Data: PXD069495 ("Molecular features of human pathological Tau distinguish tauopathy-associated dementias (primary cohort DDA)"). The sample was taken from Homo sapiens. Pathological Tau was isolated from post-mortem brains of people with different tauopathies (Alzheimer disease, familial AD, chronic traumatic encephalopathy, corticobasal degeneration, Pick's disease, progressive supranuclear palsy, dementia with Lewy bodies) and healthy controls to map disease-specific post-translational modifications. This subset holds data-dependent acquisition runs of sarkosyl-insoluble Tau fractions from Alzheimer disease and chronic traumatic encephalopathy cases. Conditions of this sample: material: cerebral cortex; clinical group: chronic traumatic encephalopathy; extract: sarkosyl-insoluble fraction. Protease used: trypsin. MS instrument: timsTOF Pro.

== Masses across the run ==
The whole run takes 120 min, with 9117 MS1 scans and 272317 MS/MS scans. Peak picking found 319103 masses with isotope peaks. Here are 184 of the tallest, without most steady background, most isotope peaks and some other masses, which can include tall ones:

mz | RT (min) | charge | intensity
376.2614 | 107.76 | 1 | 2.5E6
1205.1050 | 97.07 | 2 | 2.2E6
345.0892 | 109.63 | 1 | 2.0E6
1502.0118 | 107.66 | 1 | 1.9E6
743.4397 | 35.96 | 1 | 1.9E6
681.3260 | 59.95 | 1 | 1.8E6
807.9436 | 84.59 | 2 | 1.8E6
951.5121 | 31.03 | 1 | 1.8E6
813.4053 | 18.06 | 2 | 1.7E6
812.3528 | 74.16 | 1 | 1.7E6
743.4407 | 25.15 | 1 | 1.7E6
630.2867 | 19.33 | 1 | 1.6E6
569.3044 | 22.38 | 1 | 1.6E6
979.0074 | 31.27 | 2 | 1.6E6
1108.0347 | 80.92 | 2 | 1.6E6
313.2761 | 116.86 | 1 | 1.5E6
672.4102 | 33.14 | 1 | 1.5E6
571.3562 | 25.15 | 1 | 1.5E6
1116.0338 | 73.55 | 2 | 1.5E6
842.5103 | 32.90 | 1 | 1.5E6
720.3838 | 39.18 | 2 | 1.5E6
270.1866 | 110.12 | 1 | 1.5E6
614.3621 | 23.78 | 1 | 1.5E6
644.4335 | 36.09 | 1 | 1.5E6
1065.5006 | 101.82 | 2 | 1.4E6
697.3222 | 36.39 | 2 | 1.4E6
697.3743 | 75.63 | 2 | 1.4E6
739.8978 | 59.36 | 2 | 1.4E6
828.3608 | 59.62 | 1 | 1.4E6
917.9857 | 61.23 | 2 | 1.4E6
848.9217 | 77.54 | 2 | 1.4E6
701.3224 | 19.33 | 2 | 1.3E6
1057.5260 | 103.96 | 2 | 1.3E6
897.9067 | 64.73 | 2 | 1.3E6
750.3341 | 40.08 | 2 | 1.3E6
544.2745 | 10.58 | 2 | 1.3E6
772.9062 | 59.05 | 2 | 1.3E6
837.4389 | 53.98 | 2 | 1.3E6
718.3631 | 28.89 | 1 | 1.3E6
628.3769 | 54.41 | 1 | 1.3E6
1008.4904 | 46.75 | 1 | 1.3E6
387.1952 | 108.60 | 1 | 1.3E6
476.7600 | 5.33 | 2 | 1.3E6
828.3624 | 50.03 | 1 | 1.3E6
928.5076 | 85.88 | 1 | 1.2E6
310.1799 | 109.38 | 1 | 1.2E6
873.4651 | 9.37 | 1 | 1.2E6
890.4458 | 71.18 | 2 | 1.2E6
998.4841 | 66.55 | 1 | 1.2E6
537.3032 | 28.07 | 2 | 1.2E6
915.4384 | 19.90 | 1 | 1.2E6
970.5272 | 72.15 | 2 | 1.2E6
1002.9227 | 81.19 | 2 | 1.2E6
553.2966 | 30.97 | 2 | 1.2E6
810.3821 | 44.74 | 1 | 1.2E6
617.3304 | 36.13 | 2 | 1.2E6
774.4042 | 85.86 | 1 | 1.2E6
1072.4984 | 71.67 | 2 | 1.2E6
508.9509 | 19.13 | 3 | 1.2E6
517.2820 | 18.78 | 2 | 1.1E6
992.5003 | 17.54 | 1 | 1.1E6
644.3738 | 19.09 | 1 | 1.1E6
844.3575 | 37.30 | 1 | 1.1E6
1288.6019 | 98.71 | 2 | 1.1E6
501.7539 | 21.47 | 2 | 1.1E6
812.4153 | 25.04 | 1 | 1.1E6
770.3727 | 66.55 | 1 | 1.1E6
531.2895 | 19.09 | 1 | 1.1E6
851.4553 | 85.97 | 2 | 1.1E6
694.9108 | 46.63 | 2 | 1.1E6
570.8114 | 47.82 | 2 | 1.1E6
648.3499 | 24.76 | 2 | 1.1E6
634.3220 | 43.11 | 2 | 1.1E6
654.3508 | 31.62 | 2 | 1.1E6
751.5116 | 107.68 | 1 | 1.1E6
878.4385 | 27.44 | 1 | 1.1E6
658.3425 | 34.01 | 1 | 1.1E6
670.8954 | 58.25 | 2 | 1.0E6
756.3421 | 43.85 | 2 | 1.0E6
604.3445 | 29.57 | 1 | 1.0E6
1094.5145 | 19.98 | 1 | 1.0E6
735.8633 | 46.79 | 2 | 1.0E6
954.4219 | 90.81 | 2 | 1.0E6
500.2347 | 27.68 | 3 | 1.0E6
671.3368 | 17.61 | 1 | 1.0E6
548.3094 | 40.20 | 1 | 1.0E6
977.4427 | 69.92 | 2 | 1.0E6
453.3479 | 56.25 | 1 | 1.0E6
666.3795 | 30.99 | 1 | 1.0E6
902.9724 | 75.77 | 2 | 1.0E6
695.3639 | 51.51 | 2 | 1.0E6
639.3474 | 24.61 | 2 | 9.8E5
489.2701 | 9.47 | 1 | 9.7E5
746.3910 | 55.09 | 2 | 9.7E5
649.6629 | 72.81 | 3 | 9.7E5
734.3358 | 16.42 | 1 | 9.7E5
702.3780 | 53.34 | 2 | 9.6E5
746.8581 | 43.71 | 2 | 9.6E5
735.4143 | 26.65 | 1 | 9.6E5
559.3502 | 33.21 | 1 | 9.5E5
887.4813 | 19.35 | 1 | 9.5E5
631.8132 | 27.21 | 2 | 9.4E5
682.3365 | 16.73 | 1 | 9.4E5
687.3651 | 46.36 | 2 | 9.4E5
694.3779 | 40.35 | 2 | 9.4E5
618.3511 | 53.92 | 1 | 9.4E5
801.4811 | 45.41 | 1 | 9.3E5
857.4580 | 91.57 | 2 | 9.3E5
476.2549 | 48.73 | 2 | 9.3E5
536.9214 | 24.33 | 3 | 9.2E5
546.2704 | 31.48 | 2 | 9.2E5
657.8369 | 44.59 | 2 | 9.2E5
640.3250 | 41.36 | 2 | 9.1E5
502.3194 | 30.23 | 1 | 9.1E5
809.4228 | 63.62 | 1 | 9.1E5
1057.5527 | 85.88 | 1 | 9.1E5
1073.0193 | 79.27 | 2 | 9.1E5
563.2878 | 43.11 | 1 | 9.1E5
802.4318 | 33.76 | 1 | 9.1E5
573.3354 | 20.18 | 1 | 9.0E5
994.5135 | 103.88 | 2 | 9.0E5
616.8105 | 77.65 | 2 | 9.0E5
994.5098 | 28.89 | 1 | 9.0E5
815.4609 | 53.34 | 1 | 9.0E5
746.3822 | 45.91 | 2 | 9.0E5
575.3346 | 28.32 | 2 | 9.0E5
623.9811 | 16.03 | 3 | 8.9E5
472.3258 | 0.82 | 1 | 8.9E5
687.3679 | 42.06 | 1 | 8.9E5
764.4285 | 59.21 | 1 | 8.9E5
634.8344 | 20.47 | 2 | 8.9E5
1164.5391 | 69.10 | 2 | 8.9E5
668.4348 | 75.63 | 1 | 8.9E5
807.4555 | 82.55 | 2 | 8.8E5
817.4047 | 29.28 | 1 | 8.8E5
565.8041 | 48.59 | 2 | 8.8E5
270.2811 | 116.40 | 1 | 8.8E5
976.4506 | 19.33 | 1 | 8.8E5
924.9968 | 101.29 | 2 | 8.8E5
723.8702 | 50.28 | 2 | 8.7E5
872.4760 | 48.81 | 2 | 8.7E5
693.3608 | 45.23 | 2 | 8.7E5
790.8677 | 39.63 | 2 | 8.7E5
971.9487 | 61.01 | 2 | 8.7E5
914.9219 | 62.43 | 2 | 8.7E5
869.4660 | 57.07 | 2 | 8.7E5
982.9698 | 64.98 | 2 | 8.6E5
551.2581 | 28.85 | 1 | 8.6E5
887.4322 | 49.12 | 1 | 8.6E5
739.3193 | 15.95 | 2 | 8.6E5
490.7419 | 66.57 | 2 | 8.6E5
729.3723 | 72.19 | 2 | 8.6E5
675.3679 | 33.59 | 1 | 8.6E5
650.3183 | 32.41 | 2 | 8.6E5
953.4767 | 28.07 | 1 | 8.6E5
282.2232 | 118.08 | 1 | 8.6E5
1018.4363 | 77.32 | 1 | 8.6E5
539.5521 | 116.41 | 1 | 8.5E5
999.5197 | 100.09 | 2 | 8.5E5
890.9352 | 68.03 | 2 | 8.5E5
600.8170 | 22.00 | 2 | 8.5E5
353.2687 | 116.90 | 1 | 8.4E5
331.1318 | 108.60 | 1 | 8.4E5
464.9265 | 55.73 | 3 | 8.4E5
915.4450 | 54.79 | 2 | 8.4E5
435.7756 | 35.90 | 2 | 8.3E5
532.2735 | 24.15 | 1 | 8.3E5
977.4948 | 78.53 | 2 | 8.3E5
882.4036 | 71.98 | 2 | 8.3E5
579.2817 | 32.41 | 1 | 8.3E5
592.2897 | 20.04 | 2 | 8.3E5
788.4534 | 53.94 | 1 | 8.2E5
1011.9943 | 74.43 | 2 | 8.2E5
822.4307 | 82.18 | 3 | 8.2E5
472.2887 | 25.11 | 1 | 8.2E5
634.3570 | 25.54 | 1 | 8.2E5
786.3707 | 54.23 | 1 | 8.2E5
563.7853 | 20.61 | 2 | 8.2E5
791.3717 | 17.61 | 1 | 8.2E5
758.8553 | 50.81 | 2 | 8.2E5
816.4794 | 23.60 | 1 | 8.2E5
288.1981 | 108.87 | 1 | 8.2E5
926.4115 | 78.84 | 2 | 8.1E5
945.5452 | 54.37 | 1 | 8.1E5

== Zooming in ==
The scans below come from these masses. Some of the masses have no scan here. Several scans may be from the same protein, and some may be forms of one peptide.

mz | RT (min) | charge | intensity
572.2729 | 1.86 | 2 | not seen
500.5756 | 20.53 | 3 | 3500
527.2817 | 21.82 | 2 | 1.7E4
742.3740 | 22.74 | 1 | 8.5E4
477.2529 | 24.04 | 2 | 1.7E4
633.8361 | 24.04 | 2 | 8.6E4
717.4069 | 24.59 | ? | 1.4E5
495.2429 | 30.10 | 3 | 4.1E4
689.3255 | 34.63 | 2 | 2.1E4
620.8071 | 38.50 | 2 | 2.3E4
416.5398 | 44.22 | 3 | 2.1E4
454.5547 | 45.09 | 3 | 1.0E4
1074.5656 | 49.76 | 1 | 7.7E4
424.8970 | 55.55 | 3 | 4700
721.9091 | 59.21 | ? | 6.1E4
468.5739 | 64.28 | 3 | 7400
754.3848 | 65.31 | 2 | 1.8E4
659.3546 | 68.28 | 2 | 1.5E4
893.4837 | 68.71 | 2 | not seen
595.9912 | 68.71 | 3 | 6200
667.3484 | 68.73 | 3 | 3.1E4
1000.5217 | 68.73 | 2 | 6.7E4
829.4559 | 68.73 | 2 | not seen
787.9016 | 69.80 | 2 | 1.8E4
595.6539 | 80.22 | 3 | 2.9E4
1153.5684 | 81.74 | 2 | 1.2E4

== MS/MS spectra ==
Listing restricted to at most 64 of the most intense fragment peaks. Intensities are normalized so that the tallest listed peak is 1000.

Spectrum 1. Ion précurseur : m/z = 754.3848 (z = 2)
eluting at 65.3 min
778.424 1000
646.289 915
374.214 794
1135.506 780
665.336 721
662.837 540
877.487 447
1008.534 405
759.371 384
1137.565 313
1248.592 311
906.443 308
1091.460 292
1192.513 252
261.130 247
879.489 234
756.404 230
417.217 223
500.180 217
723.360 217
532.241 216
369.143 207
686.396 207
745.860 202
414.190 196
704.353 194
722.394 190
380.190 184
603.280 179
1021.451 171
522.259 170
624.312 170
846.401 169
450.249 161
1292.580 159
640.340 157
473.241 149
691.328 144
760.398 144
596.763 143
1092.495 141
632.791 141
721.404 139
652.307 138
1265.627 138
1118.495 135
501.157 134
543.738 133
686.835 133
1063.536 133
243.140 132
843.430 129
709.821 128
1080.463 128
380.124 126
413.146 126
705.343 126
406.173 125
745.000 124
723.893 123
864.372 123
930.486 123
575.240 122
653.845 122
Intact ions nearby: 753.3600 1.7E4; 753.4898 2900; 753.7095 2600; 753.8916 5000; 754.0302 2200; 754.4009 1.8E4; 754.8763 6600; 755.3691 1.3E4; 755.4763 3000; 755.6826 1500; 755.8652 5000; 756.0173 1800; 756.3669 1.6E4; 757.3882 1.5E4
Best match: LEQEMVLSQAFGR, 99%
Fragment annotation: 450.249 -> y4, 665.336 -> y6, 778.424 -> y7, 877.487 -> y8, 1008.534 -> y9, 1137.565 -> y10, 1265.627 -> y11, 843.430 -> b7, 760.398 -> y7-H2O, 1248.592 -> y11-NH3, 624.312 -> y11-H2O^2+, 745.860 -> precursor-NH3^2+, 473.241 -> EMVL internal

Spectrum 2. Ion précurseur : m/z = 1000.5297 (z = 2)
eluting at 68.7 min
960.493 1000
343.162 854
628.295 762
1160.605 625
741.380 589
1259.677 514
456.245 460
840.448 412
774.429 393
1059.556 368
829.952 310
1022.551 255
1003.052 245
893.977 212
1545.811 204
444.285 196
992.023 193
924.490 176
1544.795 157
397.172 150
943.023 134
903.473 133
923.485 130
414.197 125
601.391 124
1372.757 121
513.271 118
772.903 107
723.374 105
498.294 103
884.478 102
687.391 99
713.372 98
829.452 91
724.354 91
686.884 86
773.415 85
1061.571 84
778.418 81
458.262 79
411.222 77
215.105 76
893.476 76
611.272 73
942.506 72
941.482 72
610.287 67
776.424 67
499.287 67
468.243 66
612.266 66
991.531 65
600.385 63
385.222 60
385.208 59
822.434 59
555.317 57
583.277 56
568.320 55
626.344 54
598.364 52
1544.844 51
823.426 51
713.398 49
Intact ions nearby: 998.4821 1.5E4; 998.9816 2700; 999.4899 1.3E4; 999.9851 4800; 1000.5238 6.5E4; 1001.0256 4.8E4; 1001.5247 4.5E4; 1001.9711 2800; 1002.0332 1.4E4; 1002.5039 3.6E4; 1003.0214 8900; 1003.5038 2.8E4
Best match: DVQIGDIVTVGEC[Propionamide]RPLSK, 99%
Fragment annotation: 444.285 -> y4, 600.385 -> y5, 774.429 -> y6, 903.473 -> y7, 960.493 -> y8, 1059.556 -> y9, 1160.605 -> y10, 1259.677 -> y11, 1372.757 -> y12, 686.884 -> y12^2+, 1544.795 -> y14, 772.903 -> y14^2+, 829.452 -> y15^2+, 893.476 -> y16^2+, 943.023 -> y17^2+, 215.105 -> b2, 343.162 -> b3, 456.245 -> b4, 513.271 -> b5, 628.295 -> b6, 741.380 -> b7, 840.448 -> b8, 941.482 -> b9, 884.478 -> y16-H2O^2+, 610.287 -> b6-H2O, 611.272 -> b6-NH3, 723.374 -> b7-H2O, 724.354 -> b7-NH3, 822.434 -> b8-H2O, 823.426 -> b8-NH3, 923.485 -> b9-H2O, 1022.551 -> b10-H2O, 991.531 -> precursor-H2O^2+, 992.023 -> precursor-NH3^2+, 385.208 -> GDIV internal, 414.197 -> QIGD internal, 687.391 -> y12^2+ 13C, 1545.811 -> y14 13C

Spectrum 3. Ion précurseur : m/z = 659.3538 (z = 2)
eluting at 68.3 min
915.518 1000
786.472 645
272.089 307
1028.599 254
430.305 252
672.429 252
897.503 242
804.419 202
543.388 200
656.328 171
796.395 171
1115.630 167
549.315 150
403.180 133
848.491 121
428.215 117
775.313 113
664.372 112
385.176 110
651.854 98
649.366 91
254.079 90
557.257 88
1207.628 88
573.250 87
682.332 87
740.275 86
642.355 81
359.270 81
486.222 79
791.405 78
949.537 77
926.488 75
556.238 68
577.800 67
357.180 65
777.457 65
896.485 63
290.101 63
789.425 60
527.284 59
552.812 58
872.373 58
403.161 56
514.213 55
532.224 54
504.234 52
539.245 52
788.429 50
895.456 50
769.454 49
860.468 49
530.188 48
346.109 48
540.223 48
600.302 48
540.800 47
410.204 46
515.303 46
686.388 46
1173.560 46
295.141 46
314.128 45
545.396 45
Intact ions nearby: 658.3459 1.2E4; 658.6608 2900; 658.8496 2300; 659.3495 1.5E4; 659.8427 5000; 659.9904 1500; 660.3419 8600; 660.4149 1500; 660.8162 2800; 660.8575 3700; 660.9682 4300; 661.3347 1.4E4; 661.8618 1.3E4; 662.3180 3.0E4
Best match: DSSLENEIAVLK, 99%
Fragment annotation: 359.270 -> y3, 430.305 -> y4, 543.388 -> y5, 672.429 -> y6, 786.472 -> y7, 915.518 -> y8, 1028.599 -> y9, 1115.630 -> y10, 290.101 -> b3, 403.180 -> b4, 532.224 -> b5, 775.313 -> b7, 769.454 -> y7-NH3, 897.503 -> y8-H2O, 549.315 -> y10-H2O^2+, 272.089 -> b3-H2O, 385.176 -> b4-H2O, 514.213 -> b5-H2O, 504.234 -> a5, 357.180 -> LEN internal, 428.215 -> NEIA internal, 486.222 -> LENE internal

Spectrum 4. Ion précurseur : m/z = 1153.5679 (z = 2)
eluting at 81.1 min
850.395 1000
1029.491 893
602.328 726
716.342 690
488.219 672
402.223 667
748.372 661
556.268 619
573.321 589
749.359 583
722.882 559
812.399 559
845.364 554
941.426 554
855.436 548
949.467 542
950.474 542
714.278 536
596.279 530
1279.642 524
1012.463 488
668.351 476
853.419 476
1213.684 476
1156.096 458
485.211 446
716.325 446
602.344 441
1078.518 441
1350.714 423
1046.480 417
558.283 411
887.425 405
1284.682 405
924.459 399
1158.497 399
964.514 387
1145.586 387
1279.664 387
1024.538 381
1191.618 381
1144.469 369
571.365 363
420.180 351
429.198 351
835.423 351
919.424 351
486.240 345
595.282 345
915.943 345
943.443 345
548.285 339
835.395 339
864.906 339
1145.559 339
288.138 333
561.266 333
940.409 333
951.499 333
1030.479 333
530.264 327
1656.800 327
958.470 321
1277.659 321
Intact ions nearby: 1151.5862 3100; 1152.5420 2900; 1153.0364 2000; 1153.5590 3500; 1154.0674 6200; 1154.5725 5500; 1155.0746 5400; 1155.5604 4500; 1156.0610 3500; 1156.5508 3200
Best match: C[Propionamide]IEALDELASLQVTM[Oxidation]QQAQK, 99%
Fragment annotation: 602.328 -> y5, 749.359 -> y6, 850.395 -> y7, 949.467 -> y8, 1277.659 -> y11, 853.419 -> y15^2+, 288.138 -> b2, 488.219 -> b4, 716.325 -> b6, 845.364 -> b7, 958.470 -> b8, 1029.491 -> b9, 1284.682 -> y12-CH4SO, 722.882 -> y13-NH3^2+, 429.198 -> EALD internal, 950.474 -> y8 13C

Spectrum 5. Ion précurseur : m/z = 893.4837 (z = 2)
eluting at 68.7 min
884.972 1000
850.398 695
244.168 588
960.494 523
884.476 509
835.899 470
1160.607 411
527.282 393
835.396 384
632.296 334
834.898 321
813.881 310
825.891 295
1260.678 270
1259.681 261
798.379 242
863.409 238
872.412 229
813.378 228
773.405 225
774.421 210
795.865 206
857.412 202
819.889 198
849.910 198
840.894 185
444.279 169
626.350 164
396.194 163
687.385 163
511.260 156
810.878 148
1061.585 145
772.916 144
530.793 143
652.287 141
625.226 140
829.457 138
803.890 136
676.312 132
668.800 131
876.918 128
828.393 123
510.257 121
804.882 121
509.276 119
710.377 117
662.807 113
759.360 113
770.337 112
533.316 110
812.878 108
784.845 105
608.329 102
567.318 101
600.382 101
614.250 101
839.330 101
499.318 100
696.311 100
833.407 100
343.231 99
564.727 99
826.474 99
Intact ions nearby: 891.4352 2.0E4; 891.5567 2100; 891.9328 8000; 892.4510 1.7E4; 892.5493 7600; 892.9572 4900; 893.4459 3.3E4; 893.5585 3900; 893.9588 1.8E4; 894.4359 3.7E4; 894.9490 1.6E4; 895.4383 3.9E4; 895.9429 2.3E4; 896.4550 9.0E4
Compared with scan 2, the neutral mass is about 214.09 Da lighter. The peaks in common include scan 2's y4, y5, y6, y8, y10, y11, y14^2+ and y15^2+. Moved by the same mass: that scan's b7 to 527.282 (b5 here), b8 to 626.350 (b6 here).
Best match: QIGDIVTVGEC[Propionamide]RPLSK, 99%
Fragment annotation: 444.279 -> y4, 600.382 -> y5, 774.421 -> y6, 960.494 -> y8, 1160.607 -> y10, 1259.681 -> y11, 772.916 -> y14^2+, 829.457 -> y15^2+, 527.282 -> b5, 626.350 -> b6, 826.474 -> b8, 396.194 -> b4-H2O, 509.276 -> b5-H2O, 510.257 -> b5-NH3, 608.329 -> b6-H2O, 710.377 -> b7-NH3, 884.476 -> precursor-H2O^2+, 884.972 -> precursor-NH3^2+, 1260.678 -> y11 13C

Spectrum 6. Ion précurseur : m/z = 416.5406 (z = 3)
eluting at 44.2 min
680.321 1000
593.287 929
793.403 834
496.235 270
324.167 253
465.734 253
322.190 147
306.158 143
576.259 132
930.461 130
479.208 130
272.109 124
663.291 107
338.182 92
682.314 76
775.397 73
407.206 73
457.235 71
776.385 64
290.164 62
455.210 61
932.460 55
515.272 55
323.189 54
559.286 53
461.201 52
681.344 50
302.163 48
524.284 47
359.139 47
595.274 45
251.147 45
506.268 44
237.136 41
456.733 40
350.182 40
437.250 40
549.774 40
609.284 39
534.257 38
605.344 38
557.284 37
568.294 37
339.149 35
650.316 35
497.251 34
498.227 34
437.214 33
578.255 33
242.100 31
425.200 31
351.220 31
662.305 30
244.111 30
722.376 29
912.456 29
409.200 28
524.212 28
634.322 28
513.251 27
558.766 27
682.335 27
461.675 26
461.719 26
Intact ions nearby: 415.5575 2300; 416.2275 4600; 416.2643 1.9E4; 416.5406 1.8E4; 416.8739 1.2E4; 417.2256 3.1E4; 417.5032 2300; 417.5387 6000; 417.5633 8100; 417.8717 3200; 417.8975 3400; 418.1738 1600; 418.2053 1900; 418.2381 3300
Best match: MSVHLSPC[Propionamide]FR, 99%
Fragment annotation: 322.190 -> y2, 496.235 -> y3, 593.287 -> y4, 680.321 -> y5, 793.403 -> y6, 930.461 -> y7, 465.734 -> y7^2+, 515.272 -> y8^2+, 455.210 -> b4, 568.294 -> b5, 479.208 -> y3-NH3, 576.259 -> y4-NH3, 662.305 -> y5-H2O, 663.291 -> y5-NH3, 775.397 -> y6-H2O, 776.385 -> y6-NH3, 912.456 -> y7-H2O, 456.733 -> y7-H2O^2+, 506.268 -> y8-H2O^2+, 549.774 -> y9-H2O^2+, 237.136 -> VH internal, 244.111 -> PC[Propionamide]-CO internal, 272.109 -> PC[Propionamide] internal, 306.158 -> SVH-H2O internal, 324.167 -> SVH internal, 338.182 -> HLS internal, 359.139 -> SPC[Propionamide] internal, 437.250 -> SVHL internal

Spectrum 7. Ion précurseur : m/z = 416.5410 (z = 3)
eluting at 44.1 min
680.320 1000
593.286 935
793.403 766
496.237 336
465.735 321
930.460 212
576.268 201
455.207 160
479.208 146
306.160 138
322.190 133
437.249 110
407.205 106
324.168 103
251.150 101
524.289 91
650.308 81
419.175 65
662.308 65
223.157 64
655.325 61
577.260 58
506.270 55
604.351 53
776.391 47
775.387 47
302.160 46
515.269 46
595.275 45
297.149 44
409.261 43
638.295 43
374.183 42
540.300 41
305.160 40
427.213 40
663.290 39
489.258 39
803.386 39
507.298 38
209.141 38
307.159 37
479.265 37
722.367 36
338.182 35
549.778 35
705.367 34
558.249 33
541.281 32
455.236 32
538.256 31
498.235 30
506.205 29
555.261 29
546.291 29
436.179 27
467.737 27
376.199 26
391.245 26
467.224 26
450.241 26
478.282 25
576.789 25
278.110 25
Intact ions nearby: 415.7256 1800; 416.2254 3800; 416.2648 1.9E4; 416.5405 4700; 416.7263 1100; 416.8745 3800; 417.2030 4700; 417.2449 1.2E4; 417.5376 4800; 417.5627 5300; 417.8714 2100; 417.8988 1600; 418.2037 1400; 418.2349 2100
The same precursor as scan 6 and at about the same time. Shared peaks include that scan's y2, y3, y4, y5, y6, y7, y7^2+ and y8^2+.
Best match: MSVHLSPC[Propionamide]FR, 99%
Fragment annotation: 322.190 -> y2, 496.237 -> y3, 593.286 -> y4, 297.149 -> y4^2+, 680.320 -> y5, 793.403 -> y6, 930.460 -> y7, 465.735 -> y7^2+, 515.269 -> y8^2+, 455.207 -> b4, 655.325 -> b6, 305.160 -> y2-NH3, 479.208 -> y3-NH3, 662.308 -> y5-H2O, 663.290 -> y5-NH3, 775.387 -> y6-H2O, 549.778 -> y9-H2O^2+, 427.213 -> a4, 223.157 -> HL-CO internal, 251.150 -> HL internal, 324.168 -> SVH internal, 338.182 -> HLS internal, 419.175 -> PC[Propionamide]F internal, 437.249 -> SVHL internal, 506.205 -> SPC[Propionamide]F internal, 776.391 -> y6-H2O 13C

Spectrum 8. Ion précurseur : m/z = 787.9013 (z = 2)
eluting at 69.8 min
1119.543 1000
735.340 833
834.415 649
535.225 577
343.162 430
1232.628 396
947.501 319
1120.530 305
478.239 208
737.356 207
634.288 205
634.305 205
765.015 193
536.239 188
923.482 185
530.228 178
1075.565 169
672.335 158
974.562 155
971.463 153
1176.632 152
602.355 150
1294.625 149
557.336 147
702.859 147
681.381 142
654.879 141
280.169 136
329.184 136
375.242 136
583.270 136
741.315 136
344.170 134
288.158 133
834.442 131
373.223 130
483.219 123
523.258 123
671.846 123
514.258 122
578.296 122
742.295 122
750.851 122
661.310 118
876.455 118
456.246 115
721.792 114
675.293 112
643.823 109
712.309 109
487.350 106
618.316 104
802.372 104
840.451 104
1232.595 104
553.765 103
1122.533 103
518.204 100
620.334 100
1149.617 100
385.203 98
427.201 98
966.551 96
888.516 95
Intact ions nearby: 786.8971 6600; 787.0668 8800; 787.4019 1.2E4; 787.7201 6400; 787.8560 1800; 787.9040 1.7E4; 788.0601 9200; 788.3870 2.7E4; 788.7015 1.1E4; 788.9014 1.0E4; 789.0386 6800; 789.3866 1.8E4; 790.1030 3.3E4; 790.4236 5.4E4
Compared with scan 2, the neutral mass is about 425.26 Da lighter. Recurring here: that scan's b3, b4 and b8. Moved by the same mass: that scan's y8 to 535.225 (y4 here), y9 to 634.305 (y5 here), y10 to 735.340 (y6 here), y11 to 834.415 (y7 here), y12 to 947.501 (y8 here).
Best match: DVQIGDIVTVGEC[Propionamide]R, 99%
Fragment annotation: 535.225 -> y4, 634.305 -> y5, 735.340 -> y6, 834.415 -> y7, 947.501 -> y8, 1119.543 -> y10, 1232.628 -> y11, 343.162 -> b3, 456.246 -> b4, 840.451 -> b8, 518.204 -> y4-NH3, 523.258 -> y9-NH3^2+, 671.846 -> y12-H2O^2+, 672.335 -> y12-NH3^2+, 923.482 -> b9-H2O

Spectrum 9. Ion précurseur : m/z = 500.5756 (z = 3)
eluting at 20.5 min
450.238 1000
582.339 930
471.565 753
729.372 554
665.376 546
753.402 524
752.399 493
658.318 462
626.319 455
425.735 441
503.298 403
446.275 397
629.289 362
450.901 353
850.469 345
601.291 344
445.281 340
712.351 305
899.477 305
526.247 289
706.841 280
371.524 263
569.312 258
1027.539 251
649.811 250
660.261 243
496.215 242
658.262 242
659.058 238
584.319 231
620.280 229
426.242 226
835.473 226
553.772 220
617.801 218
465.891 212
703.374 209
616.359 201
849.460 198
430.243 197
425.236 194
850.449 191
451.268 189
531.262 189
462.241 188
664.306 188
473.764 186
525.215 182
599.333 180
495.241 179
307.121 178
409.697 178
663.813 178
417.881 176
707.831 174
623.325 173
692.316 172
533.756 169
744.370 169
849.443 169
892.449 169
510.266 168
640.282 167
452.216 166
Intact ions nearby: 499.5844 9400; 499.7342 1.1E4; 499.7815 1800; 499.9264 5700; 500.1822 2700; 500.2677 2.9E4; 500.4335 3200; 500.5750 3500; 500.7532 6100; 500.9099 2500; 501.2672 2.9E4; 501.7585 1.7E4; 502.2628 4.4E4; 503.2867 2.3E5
Best match: SPNC[Propionamide]QGLM[Oxidation]HLQGK, 99%
Fragment annotation: 445.281 -> y4, 582.339 -> y5, 729.372 -> y6, 899.477 -> y8, 450.238 -> y8^2+, 1027.539 -> y9, 601.291 -> y10^2+, 658.318 -> y11^2+, 706.841 -> y12^2+, 471.565 -> y12^3+, 658.262 -> b6, 665.376 -> y6-CH4SO, 712.351 -> y6-NH3, 835.473 -> y8-CH4SO, 626.319 -> y11-CH4SO^2+, 649.811 -> y11-NH3^2+, 640.282 -> b11-NH3^2+, 526.247 -> M[Oxidation]HLQ internal

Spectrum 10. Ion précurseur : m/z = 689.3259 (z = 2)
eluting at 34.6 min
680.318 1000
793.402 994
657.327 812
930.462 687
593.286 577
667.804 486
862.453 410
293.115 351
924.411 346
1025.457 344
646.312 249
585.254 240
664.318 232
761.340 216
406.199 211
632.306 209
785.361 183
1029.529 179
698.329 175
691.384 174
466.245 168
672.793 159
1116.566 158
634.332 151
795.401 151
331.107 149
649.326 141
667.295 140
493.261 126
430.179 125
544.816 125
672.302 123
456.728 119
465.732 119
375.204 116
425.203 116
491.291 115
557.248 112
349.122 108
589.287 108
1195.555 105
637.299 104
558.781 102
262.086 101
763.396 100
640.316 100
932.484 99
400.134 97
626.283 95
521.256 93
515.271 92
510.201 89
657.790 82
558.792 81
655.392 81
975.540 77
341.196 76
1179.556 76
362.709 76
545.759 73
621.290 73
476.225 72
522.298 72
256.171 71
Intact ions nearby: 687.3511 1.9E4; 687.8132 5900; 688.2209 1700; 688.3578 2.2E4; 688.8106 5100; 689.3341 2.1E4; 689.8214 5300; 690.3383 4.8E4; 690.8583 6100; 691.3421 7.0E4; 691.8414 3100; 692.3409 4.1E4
Compared with scan 7, this peptide measures about 130.04 Da heavier. Shared peaks include that scan's y4, y5, y6, y7, y7^2+ and y8^2+. Shifted by that mass: that scan's b6 to 785.361 (b7 here).
Best match: NM[Oxidation]SVHLSPC[Propionamide]FR, 99%
Fragment annotation: 593.286 -> y4, 680.318 -> y5, 793.402 -> y6, 930.462 -> y7, 465.732 -> y7^2+, 1029.529 -> y8, 515.271 -> y8^2+, 1116.566 -> y9, 558.781 -> y9^2+, 632.306 -> y10^2+, 262.086 -> b2, 698.329 -> b6, 785.361 -> b7, 456.728 -> y7-H2O^2+, 331.107 -> b3-H2O, 430.179 -> b4-H2O, 634.332 -> b6-CH4SO, 657.327 -> precursor-CH4SO^2+

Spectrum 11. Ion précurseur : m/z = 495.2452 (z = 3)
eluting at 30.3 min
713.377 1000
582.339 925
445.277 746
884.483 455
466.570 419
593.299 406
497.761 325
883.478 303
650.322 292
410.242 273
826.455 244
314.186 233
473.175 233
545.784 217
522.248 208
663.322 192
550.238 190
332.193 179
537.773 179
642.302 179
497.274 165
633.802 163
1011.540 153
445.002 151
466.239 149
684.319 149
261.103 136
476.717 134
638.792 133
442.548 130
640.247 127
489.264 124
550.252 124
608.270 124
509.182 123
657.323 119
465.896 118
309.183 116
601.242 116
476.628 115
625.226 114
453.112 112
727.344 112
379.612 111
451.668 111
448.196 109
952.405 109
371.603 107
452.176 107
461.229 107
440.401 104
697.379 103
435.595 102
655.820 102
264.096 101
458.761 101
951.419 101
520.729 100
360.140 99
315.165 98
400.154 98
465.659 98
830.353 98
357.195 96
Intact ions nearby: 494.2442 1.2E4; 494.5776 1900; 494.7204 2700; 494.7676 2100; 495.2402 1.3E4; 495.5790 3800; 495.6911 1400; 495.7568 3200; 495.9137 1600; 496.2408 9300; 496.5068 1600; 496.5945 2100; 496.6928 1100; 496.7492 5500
Compared with scan 9, this peptide measures about 15.99 Da lighter. The peaks in common include that scan's y4 and y5. Moved by the same mass, divided by the ion's charge: scan 9's y6 to 713.377, y8 to 883.478, y9 to 1011.540, y10^2+ to 593.299, y11^2+ to 650.322.
Best match: SPNC[Propionamide]QGLMHLQGK, 99%
Fragment annotation: 332.193 -> y3, 445.277 -> y4, 582.339 -> y5, 713.377 -> y6, 357.195 -> y6^2+, 826.455 -> y7, 883.478 -> y8, 1011.540 -> y9, 593.299 -> y10^2+, 650.322 -> y11^2+, 473.175 -> b4, 601.242 -> b5, 314.186 -> y3-H2O, 315.165 -> y3-NH3, 497.761 -> y9-NH3^2+, 640.247 -> b6-H2O, 684.319 -> PNC[Propionamide]QGL internal

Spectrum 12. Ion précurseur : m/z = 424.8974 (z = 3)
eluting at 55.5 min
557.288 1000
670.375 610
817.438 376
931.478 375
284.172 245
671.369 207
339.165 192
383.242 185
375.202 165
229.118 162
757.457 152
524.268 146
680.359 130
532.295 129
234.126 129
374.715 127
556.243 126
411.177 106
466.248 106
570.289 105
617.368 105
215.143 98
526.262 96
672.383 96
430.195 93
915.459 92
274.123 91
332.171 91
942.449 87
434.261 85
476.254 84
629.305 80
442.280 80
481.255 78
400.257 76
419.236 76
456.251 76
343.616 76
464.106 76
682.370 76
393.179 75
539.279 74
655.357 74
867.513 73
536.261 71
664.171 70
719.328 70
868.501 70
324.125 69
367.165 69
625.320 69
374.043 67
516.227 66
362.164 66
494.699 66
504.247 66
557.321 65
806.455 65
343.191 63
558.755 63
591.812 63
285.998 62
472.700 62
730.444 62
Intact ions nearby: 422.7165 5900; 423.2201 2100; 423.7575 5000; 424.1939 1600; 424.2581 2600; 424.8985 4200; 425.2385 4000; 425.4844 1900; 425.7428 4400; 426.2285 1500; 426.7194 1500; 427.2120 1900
Best match: VEINFLC[Propionamide]VHK, 99%
Fragment annotation: 284.172 -> y2, 383.242 -> y3, 557.288 -> y4, 670.375 -> y5, 817.438 -> y6, 931.478 -> y7, 466.248 -> y7^2+, 229.118 -> b2, 456.251 -> b4, 539.279 -> y4-H2O, 375.202 -> INF internal, 504.247 -> EINF internal, 524.268 -> LC[Propionamide]VH internal

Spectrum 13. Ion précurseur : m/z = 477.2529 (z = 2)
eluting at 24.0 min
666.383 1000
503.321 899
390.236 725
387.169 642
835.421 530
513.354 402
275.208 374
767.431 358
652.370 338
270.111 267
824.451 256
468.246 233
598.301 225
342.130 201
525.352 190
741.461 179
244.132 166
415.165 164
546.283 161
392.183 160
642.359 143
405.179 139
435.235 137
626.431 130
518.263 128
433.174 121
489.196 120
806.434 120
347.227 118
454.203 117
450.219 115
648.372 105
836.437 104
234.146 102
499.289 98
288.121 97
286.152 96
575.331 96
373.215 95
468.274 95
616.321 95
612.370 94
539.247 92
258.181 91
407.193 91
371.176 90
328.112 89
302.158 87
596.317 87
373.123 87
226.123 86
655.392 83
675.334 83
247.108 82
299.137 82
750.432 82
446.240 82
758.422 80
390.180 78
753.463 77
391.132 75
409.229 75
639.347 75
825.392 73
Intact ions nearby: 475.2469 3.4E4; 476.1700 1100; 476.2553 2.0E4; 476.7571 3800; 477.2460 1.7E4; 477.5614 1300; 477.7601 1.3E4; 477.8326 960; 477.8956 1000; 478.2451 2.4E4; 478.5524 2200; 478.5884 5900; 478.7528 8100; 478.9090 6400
Best match: EGTYIDKK, 99%
Fragment annotation: 275.208 -> y2, 390.236 -> y3, 503.321 -> y4, 666.383 -> y5, 767.431 -> y6, 824.451 -> y7, 288.121 -> b3, 258.181 -> y2-NH3, 373.215 -> y3-NH3, 648.372 -> y5-H2O, 806.434 -> y7-H2O, 270.111 -> b3-H2O, 433.174 -> b4-H2O, 468.246 -> precursor-H2O^2+, 392.183 -> YID internal

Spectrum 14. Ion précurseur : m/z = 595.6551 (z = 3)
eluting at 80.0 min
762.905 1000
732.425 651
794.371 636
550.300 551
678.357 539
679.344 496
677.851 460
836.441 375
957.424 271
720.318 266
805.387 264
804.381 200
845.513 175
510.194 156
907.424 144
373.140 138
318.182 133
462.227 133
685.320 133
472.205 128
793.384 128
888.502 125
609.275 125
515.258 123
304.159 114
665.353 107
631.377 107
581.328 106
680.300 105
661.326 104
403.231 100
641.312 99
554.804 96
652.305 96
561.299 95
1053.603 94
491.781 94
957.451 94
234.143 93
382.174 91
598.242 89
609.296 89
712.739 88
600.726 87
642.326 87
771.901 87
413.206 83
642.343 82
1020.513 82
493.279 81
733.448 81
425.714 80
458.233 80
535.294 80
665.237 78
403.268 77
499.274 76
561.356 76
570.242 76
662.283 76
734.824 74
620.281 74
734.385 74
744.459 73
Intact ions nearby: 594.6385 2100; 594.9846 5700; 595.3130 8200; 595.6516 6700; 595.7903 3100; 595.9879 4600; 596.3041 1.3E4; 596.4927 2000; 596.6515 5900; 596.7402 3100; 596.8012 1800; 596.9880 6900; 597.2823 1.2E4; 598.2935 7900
Best match: IFGIADDAHIGNLLTSK, 99%
Fragment annotation: 234.143 -> y2, 561.356 -> y5, 732.425 -> y7, 845.513 -> y8, 491.781 -> y9^2+, 1053.603 -> y10, 642.326 -> y12^2+, 677.851 -> y13^2+, 734.385 -> y14^2+, 762.905 -> y15^2+, 836.441 -> y16^2+, 318.182 -> b3, 678.357 -> y13^2+ 13C

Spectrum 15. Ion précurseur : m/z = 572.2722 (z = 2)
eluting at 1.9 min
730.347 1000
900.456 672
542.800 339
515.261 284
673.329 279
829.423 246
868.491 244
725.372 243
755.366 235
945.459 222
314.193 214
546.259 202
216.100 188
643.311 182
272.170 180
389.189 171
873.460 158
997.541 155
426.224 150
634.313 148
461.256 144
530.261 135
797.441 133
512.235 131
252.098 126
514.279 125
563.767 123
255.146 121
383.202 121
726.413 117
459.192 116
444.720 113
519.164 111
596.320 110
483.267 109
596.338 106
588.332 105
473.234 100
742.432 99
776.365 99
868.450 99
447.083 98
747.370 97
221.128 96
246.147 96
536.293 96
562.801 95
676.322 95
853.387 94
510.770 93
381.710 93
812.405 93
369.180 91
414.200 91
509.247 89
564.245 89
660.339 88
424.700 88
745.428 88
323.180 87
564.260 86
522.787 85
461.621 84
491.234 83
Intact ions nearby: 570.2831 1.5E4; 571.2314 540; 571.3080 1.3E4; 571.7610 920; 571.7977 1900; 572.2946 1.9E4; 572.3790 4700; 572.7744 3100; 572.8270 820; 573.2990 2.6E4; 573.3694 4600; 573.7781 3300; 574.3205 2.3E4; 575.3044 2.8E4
Best match: NEAVSQNEPR, 99%
Fragment annotation: 272.170 -> y2, 515.261 -> y4, 643.311 -> y5, 730.347 -> y6, 829.423 -> y7, 900.456 -> y8, 414.200 -> b4, 255.146 -> y2-NH3, 383.202 -> y3-H2O, 812.405 -> y7-NH3, 216.100 -> a2, 563.767 -> precursor-NH3^2+

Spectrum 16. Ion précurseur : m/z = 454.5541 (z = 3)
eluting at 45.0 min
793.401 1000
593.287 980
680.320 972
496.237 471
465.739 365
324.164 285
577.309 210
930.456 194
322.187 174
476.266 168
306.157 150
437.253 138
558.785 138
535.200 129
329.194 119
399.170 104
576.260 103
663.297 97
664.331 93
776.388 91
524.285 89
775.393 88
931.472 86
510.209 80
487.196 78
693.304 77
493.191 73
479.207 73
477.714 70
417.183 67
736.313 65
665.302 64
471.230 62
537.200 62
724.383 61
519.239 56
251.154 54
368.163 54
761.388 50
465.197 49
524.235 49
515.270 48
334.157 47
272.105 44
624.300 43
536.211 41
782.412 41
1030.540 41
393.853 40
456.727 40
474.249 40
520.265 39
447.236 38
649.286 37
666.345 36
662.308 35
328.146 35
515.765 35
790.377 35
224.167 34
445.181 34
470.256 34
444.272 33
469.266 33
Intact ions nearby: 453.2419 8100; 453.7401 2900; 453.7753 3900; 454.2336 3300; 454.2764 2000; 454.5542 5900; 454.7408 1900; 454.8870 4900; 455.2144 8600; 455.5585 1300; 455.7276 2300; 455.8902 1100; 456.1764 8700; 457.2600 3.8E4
Compared with scan 10, the neutral mass is about 16.00 Da lighter. The peaks in common include that scan's y4, y5, y6, y7, y7^2+, y8^2+ and y9^2+. Moved by the same mass, divided by the ion's charge: scan 10's y10^2+ to 624.300.
Best match: NMSVHLSPC[Propionamide]FR, 99%
Fragment annotation: 322.187 -> y2, 496.237 -> y3, 593.287 -> y4, 680.320 -> y5, 793.401 -> y6, 930.456 -> y7, 465.739 -> y7^2+, 515.270 -> y8^2+, 558.785 -> y9^2+, 624.300 -> y10^2+, 479.207 -> y3-NH3, 576.260 -> y4-NH3, 662.308 -> y5-H2O, 663.297 -> y5-NH3, 775.393 -> y6-H2O, 776.388 -> y6-NH3, 456.727 -> y7-H2O^2+, 664.331 -> b6-H2O, 665.302 -> b6-NH3, 272.105 -> PC[Propionamide] internal, 437.253 -> SVHL internal

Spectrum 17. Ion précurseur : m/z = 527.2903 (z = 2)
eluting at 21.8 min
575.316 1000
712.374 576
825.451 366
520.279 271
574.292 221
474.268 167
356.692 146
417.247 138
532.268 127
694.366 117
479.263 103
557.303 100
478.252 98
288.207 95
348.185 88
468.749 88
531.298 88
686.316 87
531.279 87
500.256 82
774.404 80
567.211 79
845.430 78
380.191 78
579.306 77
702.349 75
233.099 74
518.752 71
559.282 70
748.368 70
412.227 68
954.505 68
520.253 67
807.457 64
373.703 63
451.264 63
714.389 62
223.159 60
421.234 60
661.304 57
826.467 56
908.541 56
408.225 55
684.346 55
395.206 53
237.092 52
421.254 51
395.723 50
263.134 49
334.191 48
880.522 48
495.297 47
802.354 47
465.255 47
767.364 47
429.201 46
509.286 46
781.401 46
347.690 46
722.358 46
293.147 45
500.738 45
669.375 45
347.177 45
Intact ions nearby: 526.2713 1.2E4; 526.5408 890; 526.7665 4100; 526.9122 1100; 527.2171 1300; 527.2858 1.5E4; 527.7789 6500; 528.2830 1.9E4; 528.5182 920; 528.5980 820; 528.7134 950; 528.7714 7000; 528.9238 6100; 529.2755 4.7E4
Best match: VELHTGEIR, 99%
Fragment annotation: 288.207 -> y2, 417.247 -> y3, 474.268 -> y4, 575.316 -> y5, 712.374 -> y6, 356.692 -> y6^2+, 825.451 -> y7, 954.505 -> y8, 479.263 -> b4, 557.303 -> y5-H2O, 694.366 -> y6-H2O, 347.690 -> y6-H2O^2+, 807.457 -> y7-H2O, 468.749 -> y8-H2O^2+, 748.368 -> b7-H2O

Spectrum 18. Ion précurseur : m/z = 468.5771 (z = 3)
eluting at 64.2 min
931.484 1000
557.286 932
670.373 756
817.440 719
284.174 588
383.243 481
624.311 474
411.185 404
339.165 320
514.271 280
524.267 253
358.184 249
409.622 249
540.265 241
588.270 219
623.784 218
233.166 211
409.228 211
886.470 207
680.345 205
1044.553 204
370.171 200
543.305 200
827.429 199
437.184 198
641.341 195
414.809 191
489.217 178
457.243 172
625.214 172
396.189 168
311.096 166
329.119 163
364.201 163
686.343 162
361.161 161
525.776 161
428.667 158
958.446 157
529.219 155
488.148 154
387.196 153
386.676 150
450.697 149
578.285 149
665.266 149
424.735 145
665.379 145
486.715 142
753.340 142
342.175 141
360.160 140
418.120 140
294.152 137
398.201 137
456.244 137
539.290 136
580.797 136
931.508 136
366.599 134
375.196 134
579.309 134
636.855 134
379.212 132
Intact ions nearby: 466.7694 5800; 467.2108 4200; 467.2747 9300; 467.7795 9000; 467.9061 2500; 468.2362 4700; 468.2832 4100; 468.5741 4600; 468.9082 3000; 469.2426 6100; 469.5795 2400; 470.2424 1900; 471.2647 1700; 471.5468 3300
Relative to scan 12, the neutral mass is about 131.04 Da heavier. The peaks in common include scan 12's y2, y3, y4, y5, y6 and y7. Moved by the same mass: that scan's b2 to 360.160 (b3 here).
Best match: MVEINFLC[Propionamide]VHK, 99%
Fragment annotation: 284.174 -> y2, 383.243 -> y3, 557.286 -> y4, 670.373 -> y5, 817.440 -> y6, 409.228 -> y6^2+, 931.484 -> y7, 1044.553 -> y8, 636.855 -> y10^2+, 360.160 -> b3, 540.265 -> y4-NH3, 514.271 -> y8-NH3^2+, 411.185 -> C[Propionamide]VH internal, 456.244 -> VEIN internal, 524.267 -> LC[Propionamide]VH internal

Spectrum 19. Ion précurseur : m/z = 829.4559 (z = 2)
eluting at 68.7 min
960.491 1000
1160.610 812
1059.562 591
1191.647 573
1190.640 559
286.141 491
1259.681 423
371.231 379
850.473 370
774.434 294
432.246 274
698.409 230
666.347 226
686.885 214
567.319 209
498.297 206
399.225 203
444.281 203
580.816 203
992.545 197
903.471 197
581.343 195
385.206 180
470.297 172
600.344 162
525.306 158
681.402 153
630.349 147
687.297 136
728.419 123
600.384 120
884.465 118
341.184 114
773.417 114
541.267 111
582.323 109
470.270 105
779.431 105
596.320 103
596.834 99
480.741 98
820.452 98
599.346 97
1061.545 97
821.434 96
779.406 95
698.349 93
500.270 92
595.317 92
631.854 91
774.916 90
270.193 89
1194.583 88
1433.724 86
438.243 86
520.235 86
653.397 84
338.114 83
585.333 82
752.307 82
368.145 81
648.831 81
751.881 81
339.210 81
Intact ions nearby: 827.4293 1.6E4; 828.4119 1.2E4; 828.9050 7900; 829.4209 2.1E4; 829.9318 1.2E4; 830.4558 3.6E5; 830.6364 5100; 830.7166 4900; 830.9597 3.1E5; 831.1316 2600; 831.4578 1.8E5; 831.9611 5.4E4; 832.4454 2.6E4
Compared with scan 5, this peptide measures about 128.06 Da lighter. Recurring here: that scan's y4, y5, y6, y8, y10 and y11. Shifted by that mass: scan 5's b5 to 399.225 (b4 here), b6 to 498.297 (b5 here), b8 to 698.409 (b7 here).
Best match: IGDIVTVGEC[Propionamide]RPLSK, 99%
Fragment annotation: 444.281 -> y4, 600.384 -> y5, 774.434 -> y6, 903.471 -> y7, 960.491 -> y8, 480.741 -> y8^2+, 1059.562 -> y9, 1160.610 -> y10, 580.816 -> y10^2+, 1259.681 -> y11, 630.349 -> y11^2+, 686.885 -> y12^2+, 286.141 -> b3, 399.225 -> b4, 498.297 -> b5, 599.346 -> b6, 698.409 -> b7, 884.465 -> b9, 371.231 -> a4, 470.297 -> a5, 820.452 -> precursor-H2O^2+, 385.206 -> GDIV internal

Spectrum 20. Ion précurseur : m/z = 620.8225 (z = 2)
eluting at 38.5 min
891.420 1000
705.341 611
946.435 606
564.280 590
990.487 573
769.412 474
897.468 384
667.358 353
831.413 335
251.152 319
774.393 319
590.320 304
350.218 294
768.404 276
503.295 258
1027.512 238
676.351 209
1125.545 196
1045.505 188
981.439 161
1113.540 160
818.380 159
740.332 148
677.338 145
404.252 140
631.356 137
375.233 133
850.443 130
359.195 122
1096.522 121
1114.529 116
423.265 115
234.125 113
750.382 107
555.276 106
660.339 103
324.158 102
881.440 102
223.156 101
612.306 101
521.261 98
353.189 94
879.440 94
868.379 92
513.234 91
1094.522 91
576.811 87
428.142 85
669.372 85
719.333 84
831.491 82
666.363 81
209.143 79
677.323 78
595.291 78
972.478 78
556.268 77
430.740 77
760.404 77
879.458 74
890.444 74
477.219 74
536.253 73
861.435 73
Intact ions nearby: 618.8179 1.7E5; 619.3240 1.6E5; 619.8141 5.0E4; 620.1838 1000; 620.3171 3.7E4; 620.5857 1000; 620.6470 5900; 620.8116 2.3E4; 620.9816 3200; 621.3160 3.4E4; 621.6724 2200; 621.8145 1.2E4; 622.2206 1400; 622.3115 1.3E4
Best match: IHVWN[Deamidated]GESGIK, 98%
Fragment annotation: 404.252 -> y4, 590.320 -> y6, 705.341 -> y7, 891.420 -> y8, 990.487 -> y9, 564.280 -> y10^2+, 251.152 -> b2, 350.218 -> b3, 981.439 -> b9, 1094.522 -> b10, 972.478 -> y9-H2O, 555.276 -> y10-H2O^2+, 223.156 -> a2, 612.306 -> precursor-NH3^2+

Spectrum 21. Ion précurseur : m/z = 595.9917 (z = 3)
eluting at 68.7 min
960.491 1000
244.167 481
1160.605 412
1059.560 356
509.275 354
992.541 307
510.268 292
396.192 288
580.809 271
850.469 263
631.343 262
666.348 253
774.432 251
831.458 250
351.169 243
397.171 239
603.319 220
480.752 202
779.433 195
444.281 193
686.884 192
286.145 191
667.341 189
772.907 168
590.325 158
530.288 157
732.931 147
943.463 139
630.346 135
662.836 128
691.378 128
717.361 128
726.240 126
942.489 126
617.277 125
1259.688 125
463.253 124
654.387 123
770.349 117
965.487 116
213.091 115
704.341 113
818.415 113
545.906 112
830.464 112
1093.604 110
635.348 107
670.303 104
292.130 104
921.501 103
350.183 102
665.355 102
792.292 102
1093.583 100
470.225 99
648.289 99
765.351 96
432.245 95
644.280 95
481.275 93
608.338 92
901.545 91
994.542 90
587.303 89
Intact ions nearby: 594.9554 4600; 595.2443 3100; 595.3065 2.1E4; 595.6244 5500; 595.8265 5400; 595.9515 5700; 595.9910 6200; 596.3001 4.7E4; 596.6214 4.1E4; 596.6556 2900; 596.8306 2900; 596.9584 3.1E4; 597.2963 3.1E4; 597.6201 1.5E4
Same neutral mass as scan 5, at another charge and at about the same time. Shared peaks include that scan's y4, y6, y8, y10, y11 and y14^2+.
Best match: QIGDIVTVGEC[Propionamide]RPLSK, 99%
Fragment annotation: 444.281 -> y4, 774.432 -> y6, 960.491 -> y8, 480.752 -> y8^2+, 1059.560 -> y9, 530.288 -> y9^2+, 1160.605 -> y10, 580.809 -> y10^2+, 1259.688 -> y11, 630.346 -> y11^2+, 686.884 -> y12^2+, 772.907 -> y14^2+, 942.489 -> y8-H2O, 943.463 -> y8-NH3, 396.192 -> b4-H2O, 397.171 -> b4-NH3, 509.275 -> b5-H2O, 608.338 -> b6-H2O, 662.836 -> b12-H2O^2+, 590.325 -> precursor-NH3^3+

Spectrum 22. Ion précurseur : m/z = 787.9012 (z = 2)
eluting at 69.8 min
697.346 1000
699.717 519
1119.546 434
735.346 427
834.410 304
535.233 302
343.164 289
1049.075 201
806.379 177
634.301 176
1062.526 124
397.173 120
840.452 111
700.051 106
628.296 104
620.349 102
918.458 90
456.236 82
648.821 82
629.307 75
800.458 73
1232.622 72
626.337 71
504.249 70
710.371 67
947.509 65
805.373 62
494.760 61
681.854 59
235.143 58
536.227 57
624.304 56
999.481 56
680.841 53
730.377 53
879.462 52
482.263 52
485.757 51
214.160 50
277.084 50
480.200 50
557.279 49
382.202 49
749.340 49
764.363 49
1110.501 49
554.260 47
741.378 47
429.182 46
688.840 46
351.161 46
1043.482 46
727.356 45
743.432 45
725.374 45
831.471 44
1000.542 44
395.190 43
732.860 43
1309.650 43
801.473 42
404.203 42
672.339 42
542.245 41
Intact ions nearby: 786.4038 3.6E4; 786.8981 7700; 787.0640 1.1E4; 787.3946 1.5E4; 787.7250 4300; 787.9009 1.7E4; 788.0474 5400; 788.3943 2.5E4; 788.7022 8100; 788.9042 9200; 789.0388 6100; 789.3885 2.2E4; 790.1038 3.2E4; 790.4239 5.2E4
The same precursor as scan 8 and at about the same time. Shared peaks include that scan's b8, y4, y5, y6, y7, y8, y10 and y11.
Best match: DVQIGDIVTVGEC[Propionamide]R, 99%
Fragment annotation: 535.233 -> y4, 634.301 -> y5, 735.346 -> y6, 834.410 -> y7, 947.509 -> y8, 1062.526 -> y9, 1119.546 -> y10, 1232.622 -> y11, 680.841 -> y12^2+, 730.377 -> y13^2+, 343.164 -> b3, 456.236 -> b4, 628.296 -> b6, 741.378 -> b7, 840.452 -> b8, 672.339 -> y12-NH3^2+

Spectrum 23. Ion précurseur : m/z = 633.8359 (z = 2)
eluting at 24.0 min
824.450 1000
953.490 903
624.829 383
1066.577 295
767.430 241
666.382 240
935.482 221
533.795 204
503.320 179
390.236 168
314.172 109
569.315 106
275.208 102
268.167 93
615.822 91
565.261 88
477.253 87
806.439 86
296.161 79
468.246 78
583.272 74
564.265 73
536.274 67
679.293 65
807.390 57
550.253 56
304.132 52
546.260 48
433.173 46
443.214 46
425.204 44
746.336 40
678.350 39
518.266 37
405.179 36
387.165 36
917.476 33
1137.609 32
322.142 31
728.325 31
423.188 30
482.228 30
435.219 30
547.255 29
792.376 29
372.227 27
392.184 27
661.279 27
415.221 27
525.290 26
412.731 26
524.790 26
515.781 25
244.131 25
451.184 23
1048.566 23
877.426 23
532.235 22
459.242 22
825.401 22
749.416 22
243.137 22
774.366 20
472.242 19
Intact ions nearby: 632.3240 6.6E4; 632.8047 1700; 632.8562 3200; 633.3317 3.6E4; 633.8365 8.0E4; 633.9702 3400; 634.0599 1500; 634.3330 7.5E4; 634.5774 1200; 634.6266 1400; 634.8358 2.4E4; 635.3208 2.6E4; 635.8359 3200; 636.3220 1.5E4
Relative to scan 13, this peptide measures about 313.17 Da heavier. Shared peaks include scan 13's y2, y3, y4, y5, y6 and y7.
Best match: EAIEGTYIDKK, 99%
Fragment annotation: 275.208 -> y2, 390.236 -> y3, 503.320 -> y4, 666.382 -> y5, 767.430 -> y6, 824.450 -> y7, 412.731 -> y7^2+, 953.490 -> y8, 477.253 -> y8^2+, 1066.577 -> y9, 533.795 -> y9^2+, 1137.609 -> y10, 569.315 -> y10^2+, 314.172 -> b3, 443.214 -> b4, 877.426 -> b8, 372.227 -> y3-H2O, 749.416 -> y6-H2O, 806.439 -> y7-H2O, 935.482 -> y8-H2O, 468.246 -> y8-H2O^2+, 1048.566 -> y9-H2O, 524.790 -> y9-H2O^2+, 296.161 -> b3-H2O, 425.204 -> b4-H2O, 482.228 -> b5-H2O, 583.272 -> b6-H2O, 746.336 -> b7-H2O, 415.221 -> a4, 624.829 -> precursor-H2O^2+, 243.137 -> IE internal, 244.131 -> DK internal, 304.132 -> GTY-H2O internal, 322.142 -> GTY internal, 392.184 -> YID internal, 451.184 -> EGTY internal, 525.290 -> y9-H2O^2+ 13C

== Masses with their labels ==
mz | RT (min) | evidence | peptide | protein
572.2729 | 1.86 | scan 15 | NEAVSQNEPR | PCDHAC2
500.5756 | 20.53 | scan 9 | SPNC[Propionamide]QGLM[Oxidation]HLQGK | WDR82
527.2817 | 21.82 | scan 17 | VELHTGEIR | PCDHAC2
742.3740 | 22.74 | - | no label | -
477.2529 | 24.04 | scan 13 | EGTYIDKK | RPS11
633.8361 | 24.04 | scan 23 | EAIEGTYIDKK | RPS11
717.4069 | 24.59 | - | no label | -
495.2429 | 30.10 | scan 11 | SPNC[Propionamide]QGLMHLQGK | WDR82
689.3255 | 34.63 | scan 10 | NM[Oxidation]SVHLSPC[Propionamide]FR | RPS11
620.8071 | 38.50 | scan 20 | IHVWN[Deamidated]GESGIK | WDR82
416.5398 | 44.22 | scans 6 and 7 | MSVHLSPC[Propionamide]FR | RPS11
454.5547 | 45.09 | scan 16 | NMSVHLSPC[Propionamide]FR | RPS11
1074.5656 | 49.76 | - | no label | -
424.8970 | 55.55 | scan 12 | VEINFLC[Propionamide]VHK | NMT1 (or a close relative)
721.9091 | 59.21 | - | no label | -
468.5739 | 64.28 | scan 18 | MVEINFLC[Propionamide]VHK | NMT1 (or a close relative)
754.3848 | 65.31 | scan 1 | LEQEMVLSQAFGR | DAGLA
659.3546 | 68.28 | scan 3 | DSSLENEIAVLK | CAMK1G
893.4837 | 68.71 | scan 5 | QIGDIVTVGEC[Propionamide]RPLSK | RPS11
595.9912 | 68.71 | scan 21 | QIGDIVTVGEC[Propionamide]RPLSK | RPS11
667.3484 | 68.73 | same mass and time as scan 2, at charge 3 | DVQIGDIVTVGEC[Propionamide]RPLSK | RPS11
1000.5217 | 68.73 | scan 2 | DVQIGDIVTVGEC[Propionamide]RPLSK | RPS11
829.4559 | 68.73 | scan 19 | IGDIVTVGEC[Propionamide]RPLSK | RPS11
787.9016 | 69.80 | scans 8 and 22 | DVQIGDIVTVGEC[Propionamide]R | RPS11
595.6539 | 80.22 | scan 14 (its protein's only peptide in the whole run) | IFGIADDAHIGNLLTSK | DPY19L1 (rests on one peptide)
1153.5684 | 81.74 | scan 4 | C[Propionamide]IEALDELASLQVTM[Oxidation]QQAQK | PSIP1

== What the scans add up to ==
- Scans 2, 5, 6, 7, 8, 10, 13, 16, 19, 21, 22 and 23: 8 peptides of Small ribosomal subunit protein uS17 (RPS11, P62280). These scans cover residues 49-59 and 108-136 of its 158 residues.
- Scans 9, 11 and 20: 2 peptides of WD repeat-containing protein 82 (WDR82, Q6UXN9). These scans cover residues 138-150 and 263-273 of its 313 residues.
- Scans 12 and 18: 2 peptides of Glycylpeptide N-tetradecanoyltransferase 1 (NMT1, P30419). These scans cover residues 242-252 of its 496 residues. Each could also come from a close relative.
- Scans 15 and 17: 2 peptides of Protocadherin alpha-C2 (PCDHAC2, Q9Y5I4). These scans cover residues 635-643 and 848-857 of its 1007 residues.